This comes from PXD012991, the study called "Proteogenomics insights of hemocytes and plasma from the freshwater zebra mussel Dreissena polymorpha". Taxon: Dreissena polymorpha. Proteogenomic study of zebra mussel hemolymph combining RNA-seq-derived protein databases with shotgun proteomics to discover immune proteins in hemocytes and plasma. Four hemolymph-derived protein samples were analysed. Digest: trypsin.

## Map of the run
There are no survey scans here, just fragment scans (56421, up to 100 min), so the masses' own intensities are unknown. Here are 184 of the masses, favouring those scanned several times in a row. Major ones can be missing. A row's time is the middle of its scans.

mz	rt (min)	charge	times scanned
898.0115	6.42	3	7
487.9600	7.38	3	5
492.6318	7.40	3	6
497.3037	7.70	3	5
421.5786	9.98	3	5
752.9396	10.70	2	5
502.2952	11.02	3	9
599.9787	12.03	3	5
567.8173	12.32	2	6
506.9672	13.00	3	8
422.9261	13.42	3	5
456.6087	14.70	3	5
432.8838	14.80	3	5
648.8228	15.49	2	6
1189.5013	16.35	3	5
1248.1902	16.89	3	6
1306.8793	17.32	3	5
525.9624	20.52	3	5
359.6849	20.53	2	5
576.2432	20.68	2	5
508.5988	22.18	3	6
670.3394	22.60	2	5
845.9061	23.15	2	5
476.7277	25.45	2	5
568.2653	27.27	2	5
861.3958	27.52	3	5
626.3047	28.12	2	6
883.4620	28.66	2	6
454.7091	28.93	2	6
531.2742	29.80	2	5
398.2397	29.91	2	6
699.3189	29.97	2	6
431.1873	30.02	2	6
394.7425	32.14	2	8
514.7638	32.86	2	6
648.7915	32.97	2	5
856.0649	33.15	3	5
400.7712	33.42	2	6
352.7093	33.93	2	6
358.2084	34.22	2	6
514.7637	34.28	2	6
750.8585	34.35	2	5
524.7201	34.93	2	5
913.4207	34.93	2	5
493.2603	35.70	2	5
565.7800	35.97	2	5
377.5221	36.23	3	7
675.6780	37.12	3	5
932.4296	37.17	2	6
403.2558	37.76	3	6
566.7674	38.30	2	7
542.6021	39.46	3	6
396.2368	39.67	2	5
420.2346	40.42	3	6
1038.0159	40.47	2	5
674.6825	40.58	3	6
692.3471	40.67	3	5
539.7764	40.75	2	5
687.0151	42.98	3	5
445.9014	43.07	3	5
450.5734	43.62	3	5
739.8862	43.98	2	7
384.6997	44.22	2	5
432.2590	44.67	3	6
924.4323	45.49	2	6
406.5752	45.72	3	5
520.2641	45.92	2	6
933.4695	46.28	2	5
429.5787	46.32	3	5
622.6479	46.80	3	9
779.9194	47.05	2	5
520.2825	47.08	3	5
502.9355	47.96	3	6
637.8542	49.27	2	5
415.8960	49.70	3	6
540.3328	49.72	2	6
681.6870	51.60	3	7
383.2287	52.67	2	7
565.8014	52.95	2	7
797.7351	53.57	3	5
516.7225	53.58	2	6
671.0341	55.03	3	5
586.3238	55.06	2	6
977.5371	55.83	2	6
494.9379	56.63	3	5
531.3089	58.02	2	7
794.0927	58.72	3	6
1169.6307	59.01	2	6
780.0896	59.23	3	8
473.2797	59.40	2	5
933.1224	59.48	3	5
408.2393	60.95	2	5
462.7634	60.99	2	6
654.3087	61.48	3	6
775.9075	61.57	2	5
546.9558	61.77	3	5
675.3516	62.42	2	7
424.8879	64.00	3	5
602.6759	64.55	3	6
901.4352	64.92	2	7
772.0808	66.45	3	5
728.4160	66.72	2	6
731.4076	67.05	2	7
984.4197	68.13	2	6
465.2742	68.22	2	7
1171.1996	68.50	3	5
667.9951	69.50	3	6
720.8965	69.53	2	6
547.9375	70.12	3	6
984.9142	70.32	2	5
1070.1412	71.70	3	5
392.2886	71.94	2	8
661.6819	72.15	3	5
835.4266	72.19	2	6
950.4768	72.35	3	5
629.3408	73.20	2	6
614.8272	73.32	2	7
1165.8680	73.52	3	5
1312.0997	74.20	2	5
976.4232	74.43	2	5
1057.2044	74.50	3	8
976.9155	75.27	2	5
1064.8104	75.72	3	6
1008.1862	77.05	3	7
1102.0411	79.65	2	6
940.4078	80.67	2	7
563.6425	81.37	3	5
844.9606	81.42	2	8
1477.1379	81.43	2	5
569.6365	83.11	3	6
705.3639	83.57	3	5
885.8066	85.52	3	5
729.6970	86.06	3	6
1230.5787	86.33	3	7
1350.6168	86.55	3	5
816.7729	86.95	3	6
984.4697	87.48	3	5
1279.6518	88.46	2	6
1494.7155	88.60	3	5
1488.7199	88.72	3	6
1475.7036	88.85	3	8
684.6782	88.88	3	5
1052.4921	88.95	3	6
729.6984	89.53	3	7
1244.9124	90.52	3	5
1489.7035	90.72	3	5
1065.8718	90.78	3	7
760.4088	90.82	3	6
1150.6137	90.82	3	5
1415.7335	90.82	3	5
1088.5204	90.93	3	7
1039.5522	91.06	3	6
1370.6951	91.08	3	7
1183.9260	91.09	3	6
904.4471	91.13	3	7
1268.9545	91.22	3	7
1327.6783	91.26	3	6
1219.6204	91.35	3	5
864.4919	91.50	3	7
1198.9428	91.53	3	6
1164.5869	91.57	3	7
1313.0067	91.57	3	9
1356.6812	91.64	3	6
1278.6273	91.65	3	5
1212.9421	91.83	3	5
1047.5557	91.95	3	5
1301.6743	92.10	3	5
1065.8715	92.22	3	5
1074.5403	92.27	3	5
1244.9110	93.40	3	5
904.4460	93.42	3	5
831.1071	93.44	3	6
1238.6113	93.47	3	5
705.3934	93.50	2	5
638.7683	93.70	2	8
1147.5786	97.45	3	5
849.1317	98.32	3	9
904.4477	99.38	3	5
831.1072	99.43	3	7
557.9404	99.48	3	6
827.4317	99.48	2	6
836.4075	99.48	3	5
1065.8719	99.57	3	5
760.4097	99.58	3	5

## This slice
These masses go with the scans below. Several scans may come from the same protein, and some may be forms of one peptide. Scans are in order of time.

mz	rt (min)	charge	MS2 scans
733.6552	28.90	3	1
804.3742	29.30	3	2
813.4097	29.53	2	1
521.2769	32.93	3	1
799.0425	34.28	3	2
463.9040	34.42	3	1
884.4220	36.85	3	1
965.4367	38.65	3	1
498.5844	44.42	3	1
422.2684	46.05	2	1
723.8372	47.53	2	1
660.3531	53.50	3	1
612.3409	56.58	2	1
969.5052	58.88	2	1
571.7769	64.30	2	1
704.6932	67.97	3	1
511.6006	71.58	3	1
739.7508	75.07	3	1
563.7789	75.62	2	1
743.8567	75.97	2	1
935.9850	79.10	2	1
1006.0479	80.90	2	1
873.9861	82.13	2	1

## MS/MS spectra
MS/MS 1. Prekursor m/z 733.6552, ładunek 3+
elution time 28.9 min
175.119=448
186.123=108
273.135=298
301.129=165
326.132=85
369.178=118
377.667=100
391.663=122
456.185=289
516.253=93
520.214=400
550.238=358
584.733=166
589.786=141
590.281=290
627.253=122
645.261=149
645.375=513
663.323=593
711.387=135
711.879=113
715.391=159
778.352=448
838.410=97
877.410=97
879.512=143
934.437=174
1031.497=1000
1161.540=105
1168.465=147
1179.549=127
Fragment matches:
175.119	y1
550.238	y5
663.323	y6
778.352	y7
877.410	y8
934.437	y9
1031.497	y10
516.253	y10^2
301.129	b2
645.261	b5
391.663	b6^2
456.185	b7^2
520.214	b8^2
1168.465	b9
584.733	b9^2
627.253	b5-H2O
273.135	a2
369.178	PGVD internal
Plausible peptides: {"HYENTHEQEPGVDIGTC[Carbamidomethyl]GR": "near certain, 99%"}
Source protein: phosphatidylinositol-3,4,5-trisphosphate 5-phosphatase (DPMN_132878, A0A9D4J9A1)

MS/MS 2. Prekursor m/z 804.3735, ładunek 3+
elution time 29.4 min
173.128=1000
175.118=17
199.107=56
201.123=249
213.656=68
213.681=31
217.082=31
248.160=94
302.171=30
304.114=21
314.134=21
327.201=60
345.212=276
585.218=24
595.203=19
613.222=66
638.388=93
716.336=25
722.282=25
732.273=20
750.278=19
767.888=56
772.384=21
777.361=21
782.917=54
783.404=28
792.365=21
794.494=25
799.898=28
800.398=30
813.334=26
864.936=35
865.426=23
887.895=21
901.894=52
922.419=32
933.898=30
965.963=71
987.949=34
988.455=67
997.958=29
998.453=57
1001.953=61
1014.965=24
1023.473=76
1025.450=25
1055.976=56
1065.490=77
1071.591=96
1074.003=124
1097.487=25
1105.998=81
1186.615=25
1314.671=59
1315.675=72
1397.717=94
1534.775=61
Fragment matches:
248.160	y2
345.212	y3
638.388	y6
794.494	y7
1071.591	y9
1186.615	y10
1314.671	y11
799.898	y13^2
997.958	y17^2
1105.998	y19^2
201.123	b2
302.171	b3
813.334	b8
327.201	y3-H2O
1397.717	y12-CH4SO
1534.775	y13-CH4SO
767.888	y13-CH4SO^2
965.963	y17-CH4SO^2
1074.003	y19-CH4SO^2
1097.487	y19-NH3^2
1025.450	b18-NH3^2
173.128	a2
199.107	PT internal
217.082	TD internal
304.114	TDS internal
800.398	y13^2 isotope
998.453	y17^2 isotope
1315.675	y11 isotope
Plausible peptides: {"SLTDSDGHHM[Oxidation]QDNYRPPVPTK": "near certain, 99%"}
Source protein: Carbonic anhydrase (DPMN_170993, A0A9D4DYE4)

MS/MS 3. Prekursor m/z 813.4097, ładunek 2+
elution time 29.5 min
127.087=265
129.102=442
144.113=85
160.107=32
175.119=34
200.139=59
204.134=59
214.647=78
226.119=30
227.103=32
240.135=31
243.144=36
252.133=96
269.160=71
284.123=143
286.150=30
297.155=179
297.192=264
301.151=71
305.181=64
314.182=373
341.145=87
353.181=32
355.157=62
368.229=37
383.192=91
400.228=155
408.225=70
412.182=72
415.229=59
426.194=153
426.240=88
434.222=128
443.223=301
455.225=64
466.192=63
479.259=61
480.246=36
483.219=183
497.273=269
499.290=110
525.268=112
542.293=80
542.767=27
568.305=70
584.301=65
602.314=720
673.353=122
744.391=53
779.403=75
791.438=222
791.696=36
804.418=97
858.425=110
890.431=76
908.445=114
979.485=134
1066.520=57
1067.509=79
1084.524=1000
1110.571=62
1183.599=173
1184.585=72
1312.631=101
Fragment matches:
434.222	y4
602.314	y6
673.353	y7
744.391	y8
858.425	y9
1084.524	y11
542.767	y11^2
1183.599	y12
1312.631	y13
314.182	b3
443.223	b4
542.293	b5
584.301	y6-H2O
1066.520	y11-H2O
1067.509	y11-NH3
297.155	b3-NH3
426.194	b4-NH3
525.268	b5-NH3
415.229	a4
804.418	p-H2O^2
200.139	AK internal
227.103	PE internal
240.135	AAP internal
243.144	AK[Carbamyl] internal
297.192	PAK internal
301.151	K[Carbamyl]E internal
341.145	PEN internal
368.229	APAK internal
412.182	PENA internal
483.219	PENAA internal
497.273	K[Carbamyl]EVP internal
Plausible peptides: {"AAK[Carbamyl]EVPENAAPAKEAS": "very likely, 90%"}
Source protein: H15 domain-containing protein (DPMN_015106, A0A9D4S571)

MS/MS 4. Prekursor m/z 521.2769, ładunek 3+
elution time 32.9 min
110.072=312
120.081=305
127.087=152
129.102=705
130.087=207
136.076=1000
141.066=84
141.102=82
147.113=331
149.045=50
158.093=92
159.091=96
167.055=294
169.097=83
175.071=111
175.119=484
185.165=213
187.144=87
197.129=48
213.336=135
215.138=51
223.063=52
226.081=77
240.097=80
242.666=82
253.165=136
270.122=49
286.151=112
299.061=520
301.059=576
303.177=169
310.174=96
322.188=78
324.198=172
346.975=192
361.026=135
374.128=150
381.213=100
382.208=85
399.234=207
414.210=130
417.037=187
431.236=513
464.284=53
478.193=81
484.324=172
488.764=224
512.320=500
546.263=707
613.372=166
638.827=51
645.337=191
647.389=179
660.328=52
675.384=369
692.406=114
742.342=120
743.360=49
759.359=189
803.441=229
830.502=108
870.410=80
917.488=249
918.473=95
Fragment matches:
175.119	y1
303.177	y2
431.236	y3
546.263	y4
645.337	y5
399.234	b3
512.320	b4
675.384	b5
803.441	b6
917.488	b7
158.093	y1-NH3
286.151	y2-NH3
414.210	y3-NH3
742.342	y6-NH3
870.410	y7-NH3
253.165	b2-NH3
127.087	b2-NH3^2
382.208	b3-NH3
484.324	a4
647.389	a5
136.076	imm Y
Plausible peptides: {"LRELYQNVDQQR": "near certain, 99%"}
Source protein: PH domain-containing protein (DPMN_174406, A0A9D4E4K2)

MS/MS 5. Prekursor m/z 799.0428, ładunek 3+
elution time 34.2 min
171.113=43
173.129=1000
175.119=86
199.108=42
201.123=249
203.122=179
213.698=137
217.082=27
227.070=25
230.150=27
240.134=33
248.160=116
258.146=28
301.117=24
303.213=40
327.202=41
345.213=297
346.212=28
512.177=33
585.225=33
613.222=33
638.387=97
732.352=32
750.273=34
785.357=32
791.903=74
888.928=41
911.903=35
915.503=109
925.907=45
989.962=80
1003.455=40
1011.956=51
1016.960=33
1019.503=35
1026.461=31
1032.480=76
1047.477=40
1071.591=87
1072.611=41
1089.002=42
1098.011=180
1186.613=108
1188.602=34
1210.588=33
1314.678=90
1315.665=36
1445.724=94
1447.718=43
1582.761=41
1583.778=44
Compared with scan 2, the neutral mass is about 15.99 Da lighter. The peaks in common include that scan's b2, y2, y3, y6, y9, y10 and y11. Moved by the same mass, divided by the ion's charge: that scan's y13^2 to 791.903, y17^2 to 989.962, y19^2 to 1098.011.
Fragment matches:
248.160	y2
345.213	y3
638.387	y6
1071.591	y9
1186.613	y10
1314.678	y11
1445.724	y12
1582.761	y13
791.903	y13^2
888.928	y15^2
989.962	y17^2
1047.477	y18^2
1098.011	y19^2
201.123	b2
230.150	y2-H2O
327.202	y3-H2O
1089.002	y19-H2O^2
1016.960	b18-H2O^2
173.129	a2
171.113	PT-CO internal
199.108	PT internal
217.082	TD internal
Plausible peptides: {"SLTDSDGHHMQDNYRPPVPTK": "near certain, 99%"}
Source protein: Carbonic anhydrase (DPMN_170993, A0A9D4DYE4)

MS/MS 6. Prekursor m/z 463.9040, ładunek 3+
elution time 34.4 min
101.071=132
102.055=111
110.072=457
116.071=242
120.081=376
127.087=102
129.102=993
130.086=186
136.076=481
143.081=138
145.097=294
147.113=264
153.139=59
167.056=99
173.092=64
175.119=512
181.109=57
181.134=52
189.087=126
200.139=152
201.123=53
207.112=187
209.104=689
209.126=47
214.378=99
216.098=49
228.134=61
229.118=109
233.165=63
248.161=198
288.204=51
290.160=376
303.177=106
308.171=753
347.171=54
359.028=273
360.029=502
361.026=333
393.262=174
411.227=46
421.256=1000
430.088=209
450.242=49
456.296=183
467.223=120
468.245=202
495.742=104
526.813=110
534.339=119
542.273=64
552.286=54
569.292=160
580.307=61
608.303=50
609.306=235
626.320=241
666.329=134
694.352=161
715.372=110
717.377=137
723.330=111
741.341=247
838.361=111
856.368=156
Fragment matches:
175.119	y1
347.171	y3
495.742	y8^2
552.286	y9^2
609.306	y10^2
173.092	b2
542.273	b10-NH3^2
145.097	a2
Plausible peptides: {"TANIVC[Carbamidomethyl]LRN[Deamidated]GDR": "toss-up, 50%"}
Source protein: Hypoxia up-regulated protein 1 (DPMN_127647, A0A9D4GY04), if the peptide is right

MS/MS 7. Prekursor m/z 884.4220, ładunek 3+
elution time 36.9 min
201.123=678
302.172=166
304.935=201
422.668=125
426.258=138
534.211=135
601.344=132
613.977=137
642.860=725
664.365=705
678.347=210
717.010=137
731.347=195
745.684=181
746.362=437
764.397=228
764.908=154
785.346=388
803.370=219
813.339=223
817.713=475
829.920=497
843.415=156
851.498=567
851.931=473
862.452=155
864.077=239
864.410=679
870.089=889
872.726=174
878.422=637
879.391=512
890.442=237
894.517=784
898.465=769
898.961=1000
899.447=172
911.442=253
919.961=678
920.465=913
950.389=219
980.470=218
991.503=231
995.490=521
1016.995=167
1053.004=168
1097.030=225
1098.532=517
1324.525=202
Fragment matches:
601.344	y5
894.517	y8
664.365	y11^2
919.961	y15^2
1016.995	y17^2
817.713	y21^3
201.123	b2
302.172	b3
813.339	b8
950.389	b9
1324.525	b12
911.442	y15-NH3^2
785.346	a8
878.422	p-H2O^3
920.465	y15^2 isotope
Plausible peptides: {"SLTDSDGHHMQDNYRPPVPTK[Carbamyl]GR": "long shot, 35%"}
Source protein: Carbonic anhydrase (DPMN_170993, A0A9D4DYE4), if the peptide is right

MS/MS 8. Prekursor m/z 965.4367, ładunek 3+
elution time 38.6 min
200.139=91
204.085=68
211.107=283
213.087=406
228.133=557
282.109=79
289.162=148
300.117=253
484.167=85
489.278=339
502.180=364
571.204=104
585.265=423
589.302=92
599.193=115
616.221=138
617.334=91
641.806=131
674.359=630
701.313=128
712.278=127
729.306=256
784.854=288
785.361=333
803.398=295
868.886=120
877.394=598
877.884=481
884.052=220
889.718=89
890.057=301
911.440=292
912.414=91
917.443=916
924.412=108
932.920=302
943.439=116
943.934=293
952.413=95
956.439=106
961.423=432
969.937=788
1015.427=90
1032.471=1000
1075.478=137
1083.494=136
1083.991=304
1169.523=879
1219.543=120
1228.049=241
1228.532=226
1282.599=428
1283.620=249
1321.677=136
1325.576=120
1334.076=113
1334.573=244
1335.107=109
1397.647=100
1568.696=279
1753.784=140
Fragment matches:
289.162	y2
489.278	y4
617.334	y5
674.359	y6
803.398	y7
917.443	y8
1032.471	y9
1169.523	y10
585.265	y10^2
1282.599	y11
641.806	y11^2
1397.647	y12
1568.696	y14
784.854	y14^2
1753.784	y16
877.394	y16^2
969.937	y18^2
1083.494	y20^2
1228.049	y23^2
1334.076	y25^2
889.718	y25^3
228.133	b2
729.306	b7
956.439	b9
1015.427	y9-NH3
868.886	y16-NH3^2
932.920	y17-NH3^2
961.423	y18-NH3^2
1219.543	y23-NH3^2
1325.576	y25-NH3^2
211.107	b2-NH3
712.278	b7-NH3
200.139	a2
701.313	a7
213.087	PD internal
282.109	PDS-H2O internal
300.117	PDS internal
502.180	PDSSD internal
616.221	PDSSDN internal
785.361	y14^2 isotope
1083.991	y20^2 isotope
1334.573	y25^2 isotope
Plausible peptides: {"LNPDSSDNLGQGQGNDLHDNEGQSLNR": "near certain, 99%"}
Source protein: Uncharacterized protein (DPMN_104501, A0A9D4HD96)

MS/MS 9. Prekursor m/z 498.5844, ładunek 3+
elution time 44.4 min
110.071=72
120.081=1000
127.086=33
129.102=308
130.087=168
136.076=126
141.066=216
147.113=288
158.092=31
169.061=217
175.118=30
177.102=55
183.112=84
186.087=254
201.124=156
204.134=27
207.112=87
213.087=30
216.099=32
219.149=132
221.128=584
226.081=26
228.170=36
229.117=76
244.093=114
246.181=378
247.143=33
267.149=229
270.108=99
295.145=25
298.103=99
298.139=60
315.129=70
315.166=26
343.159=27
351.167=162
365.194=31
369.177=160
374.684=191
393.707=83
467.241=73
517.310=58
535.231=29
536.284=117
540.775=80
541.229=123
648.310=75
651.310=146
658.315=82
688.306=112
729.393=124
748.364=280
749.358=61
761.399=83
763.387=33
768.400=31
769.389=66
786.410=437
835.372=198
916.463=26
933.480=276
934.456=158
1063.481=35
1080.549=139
Fragment matches:
147.113	y1
246.181	y2
517.310	y4
729.393	y6
365.194	y6^2
786.410	y7
393.707	y7^2
933.480	y8
467.241	y8^2
1080.549	y9
540.775	y9^2
186.087	b2
315.129	b3
129.102	y1-H2O
130.087	y1-NH3
228.170	y2-H2O
768.400	y7-H2O
769.389	y7-NH3
916.463	y8-NH3
169.061	b2-NH3
298.103	b3-NH3
158.092	a2
201.124	EV-CO internal
213.087	PD internal
216.099	NE-CO internal
219.149	VF-CO internal
226.081	NE-H2O internal
229.117	EV internal
244.093	NE internal
247.143	VF internal
267.149	FF-CO internal
270.108	GPD internal
295.145	FF internal
343.159	NEV internal
120.081	imm F
Plausible peptides: {"ANEVFFGPDRDVK": "near certain, 99%"}
Source protein: Uncharacterized protein (DPMN_044579, A0A9D4HYY8)

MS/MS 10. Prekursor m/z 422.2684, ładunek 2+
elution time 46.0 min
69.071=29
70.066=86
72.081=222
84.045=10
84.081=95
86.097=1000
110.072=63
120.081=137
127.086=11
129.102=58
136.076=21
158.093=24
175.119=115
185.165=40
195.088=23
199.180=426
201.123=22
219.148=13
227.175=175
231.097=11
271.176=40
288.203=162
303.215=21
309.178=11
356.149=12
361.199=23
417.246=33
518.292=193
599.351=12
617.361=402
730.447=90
Fragment matches:
175.119	y1
288.203	y2
417.246	y3
518.292	y4
617.361	y5
730.447	y6
227.175	b2
158.093	y1-NH3
271.176	y2-NH3
599.351	y5-H2O
199.180	a2
201.123	VT internal
231.097	TE internal
72.081	imm V
84.045	imm E-H2O
86.097	imm L/I
Plausible peptides: {"ILVTEIR": "near certain, 98%"}
Source protein: Vacuolar protein sorting-associated protein 41 homolog (DPMN_060078, A0A9D4C4Y4)

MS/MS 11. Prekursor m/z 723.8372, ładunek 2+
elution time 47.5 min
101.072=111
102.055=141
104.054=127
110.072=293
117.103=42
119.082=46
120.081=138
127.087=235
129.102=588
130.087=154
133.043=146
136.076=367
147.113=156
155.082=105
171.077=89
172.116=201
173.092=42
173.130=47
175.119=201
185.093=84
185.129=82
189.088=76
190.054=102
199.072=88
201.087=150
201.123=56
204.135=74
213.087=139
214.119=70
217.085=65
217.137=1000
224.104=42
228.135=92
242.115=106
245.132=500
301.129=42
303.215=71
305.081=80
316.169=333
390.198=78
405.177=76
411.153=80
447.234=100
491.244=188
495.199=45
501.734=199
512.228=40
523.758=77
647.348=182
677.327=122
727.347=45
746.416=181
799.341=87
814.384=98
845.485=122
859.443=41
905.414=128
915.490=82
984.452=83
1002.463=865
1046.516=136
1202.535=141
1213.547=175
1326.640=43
Fragment matches:
147.113	y1
204.135	y2
390.198	y4
491.244	y5
677.327	y6
905.414	y9
1002.463	y10
501.734	y10^2
1202.535	y12
245.132	b2
316.169	b3
129.102	y1-H2O
130.087	y1-NH3
984.452	y10-H2O
217.137	a2
127.087	PG-CO internal
155.082	PG internal
173.092	AE-CO internal
185.129	IA internal
201.087	AE internal
301.129	NW internal
512.228	PGGNW internal
102.055	imm E
104.054	imm M
Plausible peptides: {"MIAEPGGNWTGEGK": "near certain, 99%"}
Source protein: GRAM domain-containing protein (DPMN_032363, A0A9D4M4V3)

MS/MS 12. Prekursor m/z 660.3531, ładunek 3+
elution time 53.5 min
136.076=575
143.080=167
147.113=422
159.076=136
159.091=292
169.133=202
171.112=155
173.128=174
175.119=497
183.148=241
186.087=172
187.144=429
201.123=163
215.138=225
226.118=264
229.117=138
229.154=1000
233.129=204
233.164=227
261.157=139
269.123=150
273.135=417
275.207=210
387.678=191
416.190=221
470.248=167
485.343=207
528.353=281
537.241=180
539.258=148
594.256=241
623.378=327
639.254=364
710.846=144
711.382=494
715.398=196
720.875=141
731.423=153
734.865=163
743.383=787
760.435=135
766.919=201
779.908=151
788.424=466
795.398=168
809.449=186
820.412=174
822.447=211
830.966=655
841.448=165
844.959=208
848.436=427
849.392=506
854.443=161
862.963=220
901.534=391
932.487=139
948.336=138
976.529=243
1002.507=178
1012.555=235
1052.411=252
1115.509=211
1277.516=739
Fragment matches:
147.113	y1
275.207	y2
731.423	y6
901.534	y8
537.241	b5
269.123	b5^2
594.256	b6
849.392	b9
1012.555	y9-NH3
387.678	b8-H2O^2
416.190	b9-H2O^2
1115.509	b12-H2O
Plausible peptides: {"HGNVEGPTGVQGLLDEVKK picked at isotope +2": "very likely, 85%"}
Source protein: peptidylprolyl isomerase (DPMN_150611, A0A9D4FI06)

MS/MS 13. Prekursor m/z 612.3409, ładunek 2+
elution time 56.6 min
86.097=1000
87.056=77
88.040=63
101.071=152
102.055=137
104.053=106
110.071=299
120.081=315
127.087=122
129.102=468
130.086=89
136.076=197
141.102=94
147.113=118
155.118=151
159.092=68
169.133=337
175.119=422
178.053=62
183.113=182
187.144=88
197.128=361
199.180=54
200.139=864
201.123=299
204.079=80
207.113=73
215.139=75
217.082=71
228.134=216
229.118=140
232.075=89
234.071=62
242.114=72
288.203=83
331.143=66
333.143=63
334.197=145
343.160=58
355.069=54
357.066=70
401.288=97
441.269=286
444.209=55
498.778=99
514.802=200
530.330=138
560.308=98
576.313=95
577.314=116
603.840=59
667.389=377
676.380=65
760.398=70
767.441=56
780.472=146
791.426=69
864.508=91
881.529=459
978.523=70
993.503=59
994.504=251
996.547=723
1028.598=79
Fragment matches:
175.119	y1
288.203	y2
401.288	y3
530.330	y4
667.389	y5
334.197	y5^2
780.472	y6
881.529	y7
996.547	y8
498.778	y8^2
228.134	b2
343.160	b3
444.209	b4
87.056	a1
200.139	a2
187.144	TL-CO internal
197.128	TL-H2O internal
201.123	ID-CO internal
215.139	TL internal
217.082	DT internal
229.118	ID internal
86.097	imm L/I
88.040	imm D
102.055	imm E
110.071	imm H
Plausible peptides: {"NIDTLHELLR": "near certain, 99%"}
Source protein: phosphatidylinositol-3,4,5-trisphosphate 5-phosphatase (DPMN_132878, A0A9D4J9A1)

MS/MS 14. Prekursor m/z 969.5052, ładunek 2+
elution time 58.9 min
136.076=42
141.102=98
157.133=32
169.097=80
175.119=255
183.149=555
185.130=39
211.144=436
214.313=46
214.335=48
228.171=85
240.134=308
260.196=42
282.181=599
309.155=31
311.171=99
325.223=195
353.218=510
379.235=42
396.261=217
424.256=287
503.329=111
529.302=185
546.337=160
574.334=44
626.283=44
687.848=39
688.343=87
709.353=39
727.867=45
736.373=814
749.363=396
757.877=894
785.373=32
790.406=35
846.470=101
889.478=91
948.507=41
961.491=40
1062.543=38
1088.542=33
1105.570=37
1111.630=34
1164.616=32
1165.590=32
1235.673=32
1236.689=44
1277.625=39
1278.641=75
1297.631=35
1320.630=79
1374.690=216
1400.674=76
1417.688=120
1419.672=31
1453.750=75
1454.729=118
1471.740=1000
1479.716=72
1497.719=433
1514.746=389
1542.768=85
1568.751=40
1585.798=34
Fragment matches:
175.119	y1
546.337	y4
790.406	y6
889.478	y7
1320.630	y11
1417.688	y12
709.353	y12^2
1514.746	y13
757.877	y13^2
1585.798	y14
240.134	b3
353.218	b4
424.256	b5
1277.625	b13
1479.716	b15
529.302	y4-NH3
1088.542	y9-NH3
1400.674	y12-NH3
1497.719	y13-NH3
749.363	y13-NH3^2
1568.751	y14-NH3
325.223	a4
396.261	a5
141.102	AP-CO internal
157.133	IA-CO internal
169.097	AP internal
183.149	PI-CO internal
185.130	IA internal
211.144	PI internal
282.181	API internal
309.155	PPN internal
379.235	PIAP internal
626.283	PPNTTD internal
Plausible peptides: {"AAPIAPPNTTDVEDSIK[Carbamyl]R": "likely, 80%"}
Source protein: Tropomodulin (DPMN_023044, A0A9D4LKB8), if the peptide is right

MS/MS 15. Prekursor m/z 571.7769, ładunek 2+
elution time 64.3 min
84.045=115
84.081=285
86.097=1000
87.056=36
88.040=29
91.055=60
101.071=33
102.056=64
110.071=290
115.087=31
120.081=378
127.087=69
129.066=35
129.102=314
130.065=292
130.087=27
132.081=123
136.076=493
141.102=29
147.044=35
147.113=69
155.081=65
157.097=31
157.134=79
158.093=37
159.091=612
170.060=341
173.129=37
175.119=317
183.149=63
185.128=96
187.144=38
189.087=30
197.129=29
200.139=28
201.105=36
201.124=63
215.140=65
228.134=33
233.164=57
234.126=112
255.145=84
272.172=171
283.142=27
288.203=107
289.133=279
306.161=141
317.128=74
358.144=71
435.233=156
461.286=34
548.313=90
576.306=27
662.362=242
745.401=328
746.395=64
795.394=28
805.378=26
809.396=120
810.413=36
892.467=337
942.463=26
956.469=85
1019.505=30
Fragment matches:
175.119	y1
272.172	y2
435.233	y3
548.313	y4
662.362	y5
809.396	y6
956.469	y7
158.093	y1-NH3
255.145	y2-NH3
745.401	y6-CH4SO
892.467	y7-CH4SO
306.161	a2
200.139	NL-CO internal
228.134	NL internal
86.097	imm L/I
87.056	imm N
120.081	imm F
136.076	imm Y
159.091	imm W
Plausible peptides: {"WFM[Oxidation]NLYPR": "near certain, 99%"}
Source protein: Uncharacterized protein (DPMN_044579, A0A9D4HYY8)

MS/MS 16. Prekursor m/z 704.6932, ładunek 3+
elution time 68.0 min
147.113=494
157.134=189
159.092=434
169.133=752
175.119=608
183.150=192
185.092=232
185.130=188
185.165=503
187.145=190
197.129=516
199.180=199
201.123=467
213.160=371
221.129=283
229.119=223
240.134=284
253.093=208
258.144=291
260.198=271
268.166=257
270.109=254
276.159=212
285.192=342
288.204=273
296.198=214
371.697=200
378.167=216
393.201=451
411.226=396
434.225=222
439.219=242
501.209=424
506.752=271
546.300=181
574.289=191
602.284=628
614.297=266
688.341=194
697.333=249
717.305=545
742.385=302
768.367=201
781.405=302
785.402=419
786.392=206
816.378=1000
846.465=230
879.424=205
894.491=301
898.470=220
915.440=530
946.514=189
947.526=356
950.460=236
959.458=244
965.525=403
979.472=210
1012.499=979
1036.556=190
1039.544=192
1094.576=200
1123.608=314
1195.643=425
Fragment matches:
147.113	y1
276.159	y2
439.219	y3
602.284	y4
717.305	y5
816.378	y6
915.440	y7
1012.499	y8
506.752	y8^2
285.192	b2
785.402	b6
393.201	b6^2
898.470	b7
258.144	y2-H2O
268.166	b2-NH3
768.367	b6-NH3
296.198	PVV internal
378.167	VDY internal
411.226	PVVD internal
501.209	TFHD internal
574.289	PVVDY internal
Plausible peptides: {"LK[Carbamyl]TFHDITTPVVDYYEK": "very likely, 85%"}
Source protein: adenylate kinase (DPMN_152544, A0A9D4FHM8)

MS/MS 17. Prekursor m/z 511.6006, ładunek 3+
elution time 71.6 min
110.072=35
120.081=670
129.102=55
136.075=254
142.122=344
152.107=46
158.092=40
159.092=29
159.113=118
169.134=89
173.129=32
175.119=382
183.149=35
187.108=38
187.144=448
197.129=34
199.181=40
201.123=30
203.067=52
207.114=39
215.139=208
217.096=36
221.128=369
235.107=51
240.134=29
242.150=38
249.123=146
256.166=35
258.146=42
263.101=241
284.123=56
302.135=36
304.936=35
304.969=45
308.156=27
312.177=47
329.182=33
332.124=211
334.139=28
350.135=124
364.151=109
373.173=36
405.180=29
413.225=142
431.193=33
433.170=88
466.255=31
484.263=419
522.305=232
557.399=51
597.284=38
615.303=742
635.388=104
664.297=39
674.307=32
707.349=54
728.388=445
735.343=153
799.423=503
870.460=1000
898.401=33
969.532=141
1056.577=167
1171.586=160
Fragment matches:
175.119	y1
312.177	y2
413.225	y3
207.114	y3^2
484.263	y4
615.303	y5
308.156	y5^2
728.388	y6
799.423	y7
870.460	y8
969.532	y9
1171.586	y11
215.139	b2
158.092	y1-NH3
466.255	y4-H2O
197.129	b2-H2O
187.144	a2
159.113	SV-CO internal
187.108	SV internal
203.067	DS internal
221.128	TF-CO internal
235.107	FD-CO internal
240.134	SVA-H2O internal
242.150	VAA internal
249.123	TF internal
256.166	AAI internal
258.146	SVA internal
263.101	FD internal
284.123	DSV-H2O internal
302.135	DSV internal
329.182	SVAA internal
332.124	FDS-H2O internal
350.135	FDS internal
364.151	TFD internal
373.173	DSVA internal
110.072	imm H
120.081	imm F
Plausible peptides: {"ITFDSVAAIMATHR": "near certain, 99%"}
Source protein: Eukaryotic translation initiation factor 3 subunit K (DPMN_090317, A0A9D4QY44)

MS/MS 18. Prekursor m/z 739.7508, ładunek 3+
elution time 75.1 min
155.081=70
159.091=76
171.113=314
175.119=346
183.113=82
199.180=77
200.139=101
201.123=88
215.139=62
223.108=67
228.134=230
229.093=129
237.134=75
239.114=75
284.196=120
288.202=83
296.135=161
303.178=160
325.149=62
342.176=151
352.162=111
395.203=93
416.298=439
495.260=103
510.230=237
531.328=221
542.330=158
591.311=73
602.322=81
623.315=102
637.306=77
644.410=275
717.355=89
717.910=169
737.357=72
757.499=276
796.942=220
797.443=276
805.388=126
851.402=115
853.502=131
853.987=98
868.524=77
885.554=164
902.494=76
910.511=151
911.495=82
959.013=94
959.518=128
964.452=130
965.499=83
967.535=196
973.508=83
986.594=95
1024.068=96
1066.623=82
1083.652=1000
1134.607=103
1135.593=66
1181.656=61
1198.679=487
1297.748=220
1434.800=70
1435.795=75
Fragment matches:
175.119	y1
288.202	y2
416.298	y3
531.328	y4
644.410	y5
757.499	y6
885.554	y7
986.594	y8
1083.652	y9
542.330	y9^2
1198.679	y10
1297.748	y11
1434.800	y12
717.910	y12^2
796.942	y14^2
910.511	y16^2
967.535	y17^2
1024.068	y18^2
171.113	b2
284.196	b3
1134.607	b11
200.139	y3-NH3^2
868.524	y7-NH3
1066.623	y9-NH3
1181.656	y10-NH3
959.013	y17-NH3^2
495.260	b5-NH3
902.494	b9-H2O
228.134	LN internal
229.093	NN internal
237.134	HV internal
239.114	TH internal
296.135	GTH internal
342.176	LNN internal
352.162	HVD internal
395.203	GTHV internal
797.443	y14^2 isotope
959.518	y17-NH3^2 isotope
1435.795	y12 isotope
Plausible peptides: {"GLLNNIGTHVDPTQLIDKIR": "near certain, 99%"}
Source protein: Vacuolar protein sorting-associated protein 41 homolog (DPMN_060078, A0A9D4C4Y4)

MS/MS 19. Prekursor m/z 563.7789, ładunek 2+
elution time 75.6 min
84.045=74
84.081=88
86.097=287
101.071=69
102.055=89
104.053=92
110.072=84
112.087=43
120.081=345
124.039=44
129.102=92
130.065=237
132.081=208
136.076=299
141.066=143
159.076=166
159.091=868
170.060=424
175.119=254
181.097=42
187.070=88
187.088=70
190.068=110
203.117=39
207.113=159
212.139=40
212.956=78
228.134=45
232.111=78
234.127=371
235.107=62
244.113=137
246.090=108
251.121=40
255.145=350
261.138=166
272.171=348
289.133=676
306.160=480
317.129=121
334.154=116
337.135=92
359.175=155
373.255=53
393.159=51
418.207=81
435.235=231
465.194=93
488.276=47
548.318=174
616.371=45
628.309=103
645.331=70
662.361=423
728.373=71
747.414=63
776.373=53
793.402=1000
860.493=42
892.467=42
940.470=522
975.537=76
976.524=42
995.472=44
Compared with scan 15, the neutral mass is about 16.00 Da lighter. Shared peaks include scan 15's y1, y2, y3, y4 and y5. Moved by the same mass: that scan's y6 to 793.402, y7 to 940.470.
Fragment matches:
175.119	y1
272.171	y2
435.235	y3
548.318	y4
662.361	y5
793.402	y6
940.470	y7
334.154	b2
465.194	b3
255.145	y2-NH3
418.207	y3-NH3
645.331	y5-NH3
776.373	y6-NH3
306.160	a2
228.134	NL internal
246.090	MN internal
359.175	MNL internal
393.159	FMN internal
86.097	imm L/I
104.053	imm M
112.087	imm R-NH3
120.081	imm F
136.076	imm Y
159.091	imm W
Plausible peptides: {"WFMNLYPR": "near certain, 99%"}
Source protein: Uncharacterized protein (DPMN_044579, A0A9D4HYY8)

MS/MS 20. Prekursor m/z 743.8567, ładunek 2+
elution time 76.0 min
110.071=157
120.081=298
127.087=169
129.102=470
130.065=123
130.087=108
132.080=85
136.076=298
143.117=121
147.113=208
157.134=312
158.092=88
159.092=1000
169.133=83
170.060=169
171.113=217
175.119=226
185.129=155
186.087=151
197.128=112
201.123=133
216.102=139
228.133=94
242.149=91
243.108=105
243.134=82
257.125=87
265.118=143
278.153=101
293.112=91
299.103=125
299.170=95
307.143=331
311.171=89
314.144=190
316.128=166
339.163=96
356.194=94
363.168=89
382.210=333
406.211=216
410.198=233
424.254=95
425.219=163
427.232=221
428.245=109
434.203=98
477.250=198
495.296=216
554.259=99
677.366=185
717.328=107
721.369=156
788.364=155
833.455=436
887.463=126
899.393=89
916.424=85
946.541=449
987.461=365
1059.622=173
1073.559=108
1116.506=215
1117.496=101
Fragment matches:
147.113	y1
278.153	y2
425.219	y3
554.259	y4
717.328	y5
788.364	y6
916.424	y7
987.461	y8
1116.506	y9
185.129	b2
129.102	y1-H2O
130.087	y1-NH3
899.393	y7-NH3
157.134	a2
363.168	QAY internal
434.203	AQAY internal
120.081	imm F
136.076	imm Y
159.092	imm W
Plausible peptides: {"ALWEAQAYEFMK": "near certain, 99%"}
Source protein: Vacuolar protein sorting-associated protein 41 homolog (DPMN_060078, A0A9D4C4Y4)
Likely co-fragmented peptide: LGANAILGVSLAVC[Carbamidomethyl]K/2 at m/z 743.43, with b2 171.113, b3 242.149, y2 307.143, b4 356.194, y3 406.211, b5 427.232, y4 477.250, y6 677.366, y8 833.455, y9 946.541, y10 1059.622

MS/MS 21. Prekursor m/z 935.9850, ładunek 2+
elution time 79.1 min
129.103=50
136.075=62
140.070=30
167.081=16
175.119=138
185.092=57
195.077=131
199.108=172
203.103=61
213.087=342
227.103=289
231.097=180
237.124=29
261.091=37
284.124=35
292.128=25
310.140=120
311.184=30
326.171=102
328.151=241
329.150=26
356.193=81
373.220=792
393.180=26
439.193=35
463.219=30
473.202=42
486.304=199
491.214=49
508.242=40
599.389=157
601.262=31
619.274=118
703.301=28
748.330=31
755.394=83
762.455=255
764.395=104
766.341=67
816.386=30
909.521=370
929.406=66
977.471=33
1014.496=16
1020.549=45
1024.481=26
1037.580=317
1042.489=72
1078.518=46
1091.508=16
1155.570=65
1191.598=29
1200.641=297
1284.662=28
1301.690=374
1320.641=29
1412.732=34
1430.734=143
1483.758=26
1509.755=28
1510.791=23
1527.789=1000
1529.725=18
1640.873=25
Fragment matches:
175.119	y1
373.220	y3
486.304	y4
599.389	y5
762.455	y6
909.521	y7
1037.580	y8
1200.641	y9
1301.690	y10
1430.734	y11
1527.789	y12
764.395	y12^2
1640.873	y13
231.097	b2
356.193	y3-NH3
1020.549	y8-NH3
1284.662	y10-NH3
1412.732	y11-H2O
755.394	y12-H2O^2
213.087	b2-H2O
326.171	b3-H2O
816.386	b7-H2O
1091.508	b9-H2O
203.103	a2
199.108	PT internal
227.103	PE internal
292.128	YQ internal
310.140	PET-H2O internal
328.151	PET internal
393.180	TYQ internal
491.214	PETY internal
619.274	PETYQ internal
766.341	PETYQF internal
136.075	imm Y
Plausible peptides: {"ETIPETYQFYLIPTR": "near certain, 99%"}
Source protein: Uncharacterized protein (DPMN_044579, A0A9D4HYY8)

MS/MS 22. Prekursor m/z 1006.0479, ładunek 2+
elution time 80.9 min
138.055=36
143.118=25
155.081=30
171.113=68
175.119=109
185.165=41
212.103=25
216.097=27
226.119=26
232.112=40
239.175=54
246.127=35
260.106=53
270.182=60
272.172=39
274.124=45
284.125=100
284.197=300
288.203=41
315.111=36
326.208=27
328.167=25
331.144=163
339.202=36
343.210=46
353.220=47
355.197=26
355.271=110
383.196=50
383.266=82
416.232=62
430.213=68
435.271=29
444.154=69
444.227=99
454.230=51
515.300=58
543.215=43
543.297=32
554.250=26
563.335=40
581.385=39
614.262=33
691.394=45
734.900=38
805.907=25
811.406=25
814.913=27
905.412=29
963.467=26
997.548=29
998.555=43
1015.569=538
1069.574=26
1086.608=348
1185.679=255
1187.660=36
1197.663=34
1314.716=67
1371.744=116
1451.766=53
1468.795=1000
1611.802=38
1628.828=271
Fragment matches:
175.119	y1
288.203	y2
435.271	y3
563.335	y4
691.394	y5
1015.569	y8
1086.608	y9
1185.679	y10
1314.716	y11
1371.744	y12
1468.795	y13
734.900	y13^2
1628.828	y14
814.913	y14^2
171.113	b2
284.197	b3
383.266	b4
543.297	b5
1069.574	y9-NH3
1451.766	y13-NH3
1611.802	y14-NH3
805.907	y14-H2O^2
143.118	a2
355.271	a4
515.300	a5
155.081	PG internal
212.103	PN internal
232.112	VC[Carbamidomethyl]-CO internal
260.106	VC[Carbamidomethyl] internal
270.182	GLV internal
284.125	PGE internal
315.111	C[Carbamidomethyl]PG internal
383.196	PGEV internal
430.213	GLVC[Carbamidomethyl] internal
444.154	C[Carbamidomethyl]PGE internal
454.230	PGEVA internal
Plausible peptides: {"LGLVC[Carbamidomethyl]PGEVAPNLQQFIR": "near certain, 99%"}
Source protein: Importin N-terminal domain-containing protein (DPMN_081712, A0A9D3Y6T4)

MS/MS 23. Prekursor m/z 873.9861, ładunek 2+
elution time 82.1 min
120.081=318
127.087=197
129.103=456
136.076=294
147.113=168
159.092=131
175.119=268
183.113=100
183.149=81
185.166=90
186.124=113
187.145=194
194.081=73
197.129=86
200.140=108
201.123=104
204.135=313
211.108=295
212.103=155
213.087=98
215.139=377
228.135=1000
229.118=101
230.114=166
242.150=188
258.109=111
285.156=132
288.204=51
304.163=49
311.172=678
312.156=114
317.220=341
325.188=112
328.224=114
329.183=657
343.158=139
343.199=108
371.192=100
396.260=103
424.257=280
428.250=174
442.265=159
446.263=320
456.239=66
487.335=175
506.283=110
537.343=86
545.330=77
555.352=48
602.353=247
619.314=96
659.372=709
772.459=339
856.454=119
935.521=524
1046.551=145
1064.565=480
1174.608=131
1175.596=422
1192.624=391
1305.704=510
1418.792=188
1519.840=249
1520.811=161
Fragment matches:
147.113	y1
204.135	y2
317.220	y3
446.263	y4
545.330	y5
602.353	y6
659.372	y7
772.459	y8
935.521	y9
1064.565	y10
1192.624	y11
1305.704	y12
1418.792	y13
1519.840	y14
228.135	b2
329.183	b3
442.265	b4
555.352	b5
129.103	y1-H2O
186.124	y2-H2O
428.250	y4-H2O
1046.551	y10-H2O
1174.608	y11-H2O
1175.596	y11-NH3
211.108	b2-NH3
311.172	b3-H2O
312.156	b3-NH3
424.257	b4-H2O
537.343	b5-H2O
200.140	a2
187.145	TL-CO internal
197.129	TL-H2O internal
201.123	VE-CO internal
212.103	QT-H2O internal
215.139	TL internal
229.118	VE internal
230.114	QT internal
242.150	LQ internal
258.109	QE internal
325.188	QTL-H2O internal
328.224	TLL internal
343.199	QTL internal
371.192	LQE internal
136.076	imm Y
Plausible peptides: {"VQTLLQEYLGGVELGK": "near certain, 99%"}
Source protein: Hypoxia up-regulated protein 1 (DPMN_127647, A0A9D4GY04)

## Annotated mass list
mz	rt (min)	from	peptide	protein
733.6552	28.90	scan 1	HYENTHEQEPGVDIGTC[Carbamidomethyl]GR	phosphatidylinositol-3,4,5-trisphosphate 5-phosphatase (A0A9D4J9A1)
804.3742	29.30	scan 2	SLTDSDGHHM[Oxidation]QDNYRPPVPTK	Carbonic anhydrase (A0A9D4DYE4)
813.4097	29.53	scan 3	AAK[Carbamyl]EVPENAAPAKEAS	H15 domain-containing protein (A0A9D4S571)
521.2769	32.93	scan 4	LRELYQNVDQQR	PH domain-containing protein (A0A9D4E4K2)
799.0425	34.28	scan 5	SLTDSDGHHMQDNYRPPVPTK	Carbonic anhydrase (A0A9D4DYE4)
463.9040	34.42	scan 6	TANIVC[Carbamidomethyl]LRN[Deamidated]GDR (uncertain)	Hypoxia up-regulated protein 1 (A0A9D4GY04), if the peptide is right
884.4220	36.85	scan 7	SLTDSDGHHMQDNYRPPVPTK[Carbamyl]GR (only a guess)	Carbonic anhydrase (A0A9D4DYE4), if the peptide is right
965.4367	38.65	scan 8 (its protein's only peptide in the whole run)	LNPDSSDNLGQGQGNDLHDNEGQSLNR	Uncharacterized protein (A0A9D4HD96) (rests on one peptide)
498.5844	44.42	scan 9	ANEVFFGPDRDVK	Uncharacterized protein (A0A9D4HYY8)
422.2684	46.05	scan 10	ILVTEIR	Vacuolar protein sorting-associated protein 41 homolog (A0A9D4C4Y4)
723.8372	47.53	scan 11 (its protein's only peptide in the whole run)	MIAEPGGNWTGEGK	GRAM domain-containing protein (A0A9D4M4V3) (rests on one peptide)
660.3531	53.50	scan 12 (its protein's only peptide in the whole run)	HGNVEGPTGVQGLLDEVKK picked at isotope +2	peptidylprolyl isomerase (A0A9D4FI06) (rests on one peptide)
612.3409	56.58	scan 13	NIDTLHELLR	phosphatidylinositol-3,4,5-trisphosphate 5-phosphatase (A0A9D4J9A1)
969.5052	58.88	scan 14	AAPIAPPNTTDVEDSIK[Carbamyl]R (uncertain)	Tropomodulin (A0A9D4LKB8), if the peptide is right
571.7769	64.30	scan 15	WFM[Oxidation]NLYPR	Uncharacterized protein (A0A9D4HYY8)
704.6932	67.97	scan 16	LK[Carbamyl]TFHDITTPVVDYYEK	adenylate kinase (A0A9D4FHM8)
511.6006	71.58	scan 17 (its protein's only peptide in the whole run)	ITFDSVAAIMATHR	Eukaryotic translation initiation factor 3 subunit K (A0A9D4QY44) (rests on one peptide)
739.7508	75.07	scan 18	GLLNNIGTHVDPTQLIDKIR	Vacuolar protein sorting-associated protein 41 homolog (A0A9D4C4Y4)
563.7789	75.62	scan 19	WFMNLYPR	Uncharacterized protein (A0A9D4HYY8)
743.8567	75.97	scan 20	ALWEAQAYEFMK	Vacuolar protein sorting-associated protein 41 homolog (A0A9D4C4Y4)
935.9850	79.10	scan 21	ETIPETYQFYLIPTR	Uncharacterized protein (A0A9D4HYY8)
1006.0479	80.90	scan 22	LGLVC[Carbamidomethyl]PGEVAPNLQQFIR	Importin N-terminal domain-containing protein (A0A9D3Y6T4)
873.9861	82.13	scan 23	VQTLLQEYLGGVELGK	Hypoxia up-regulated protein 1 (A0A9D4GY04)

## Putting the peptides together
- Scans 1 and 13: 2 peptides of phosphatidylinositol-3,4,5-trisphosphate 5-phosphatase (DPMN_132878, A0A9D4J9A1). These scans cover residues 181-190 and 1079-1097 of its 1287 residues.
- Scans 9, 15, 19 and 21: 3 peptides of Uncharacterized protein (DPMN_044579, A0A9D4HYY8). These scans cover residues 68-80 and 89-111 of its 169 residues.
- Scans 10, 18 and 20: 3 peptides of Vacuolar protein sorting-associated protein 41 homolog (DPMN_060078, A0A9D4C4Y4). These scans cover residues 447-458, 732-751 and 818-824 of its 868 residues.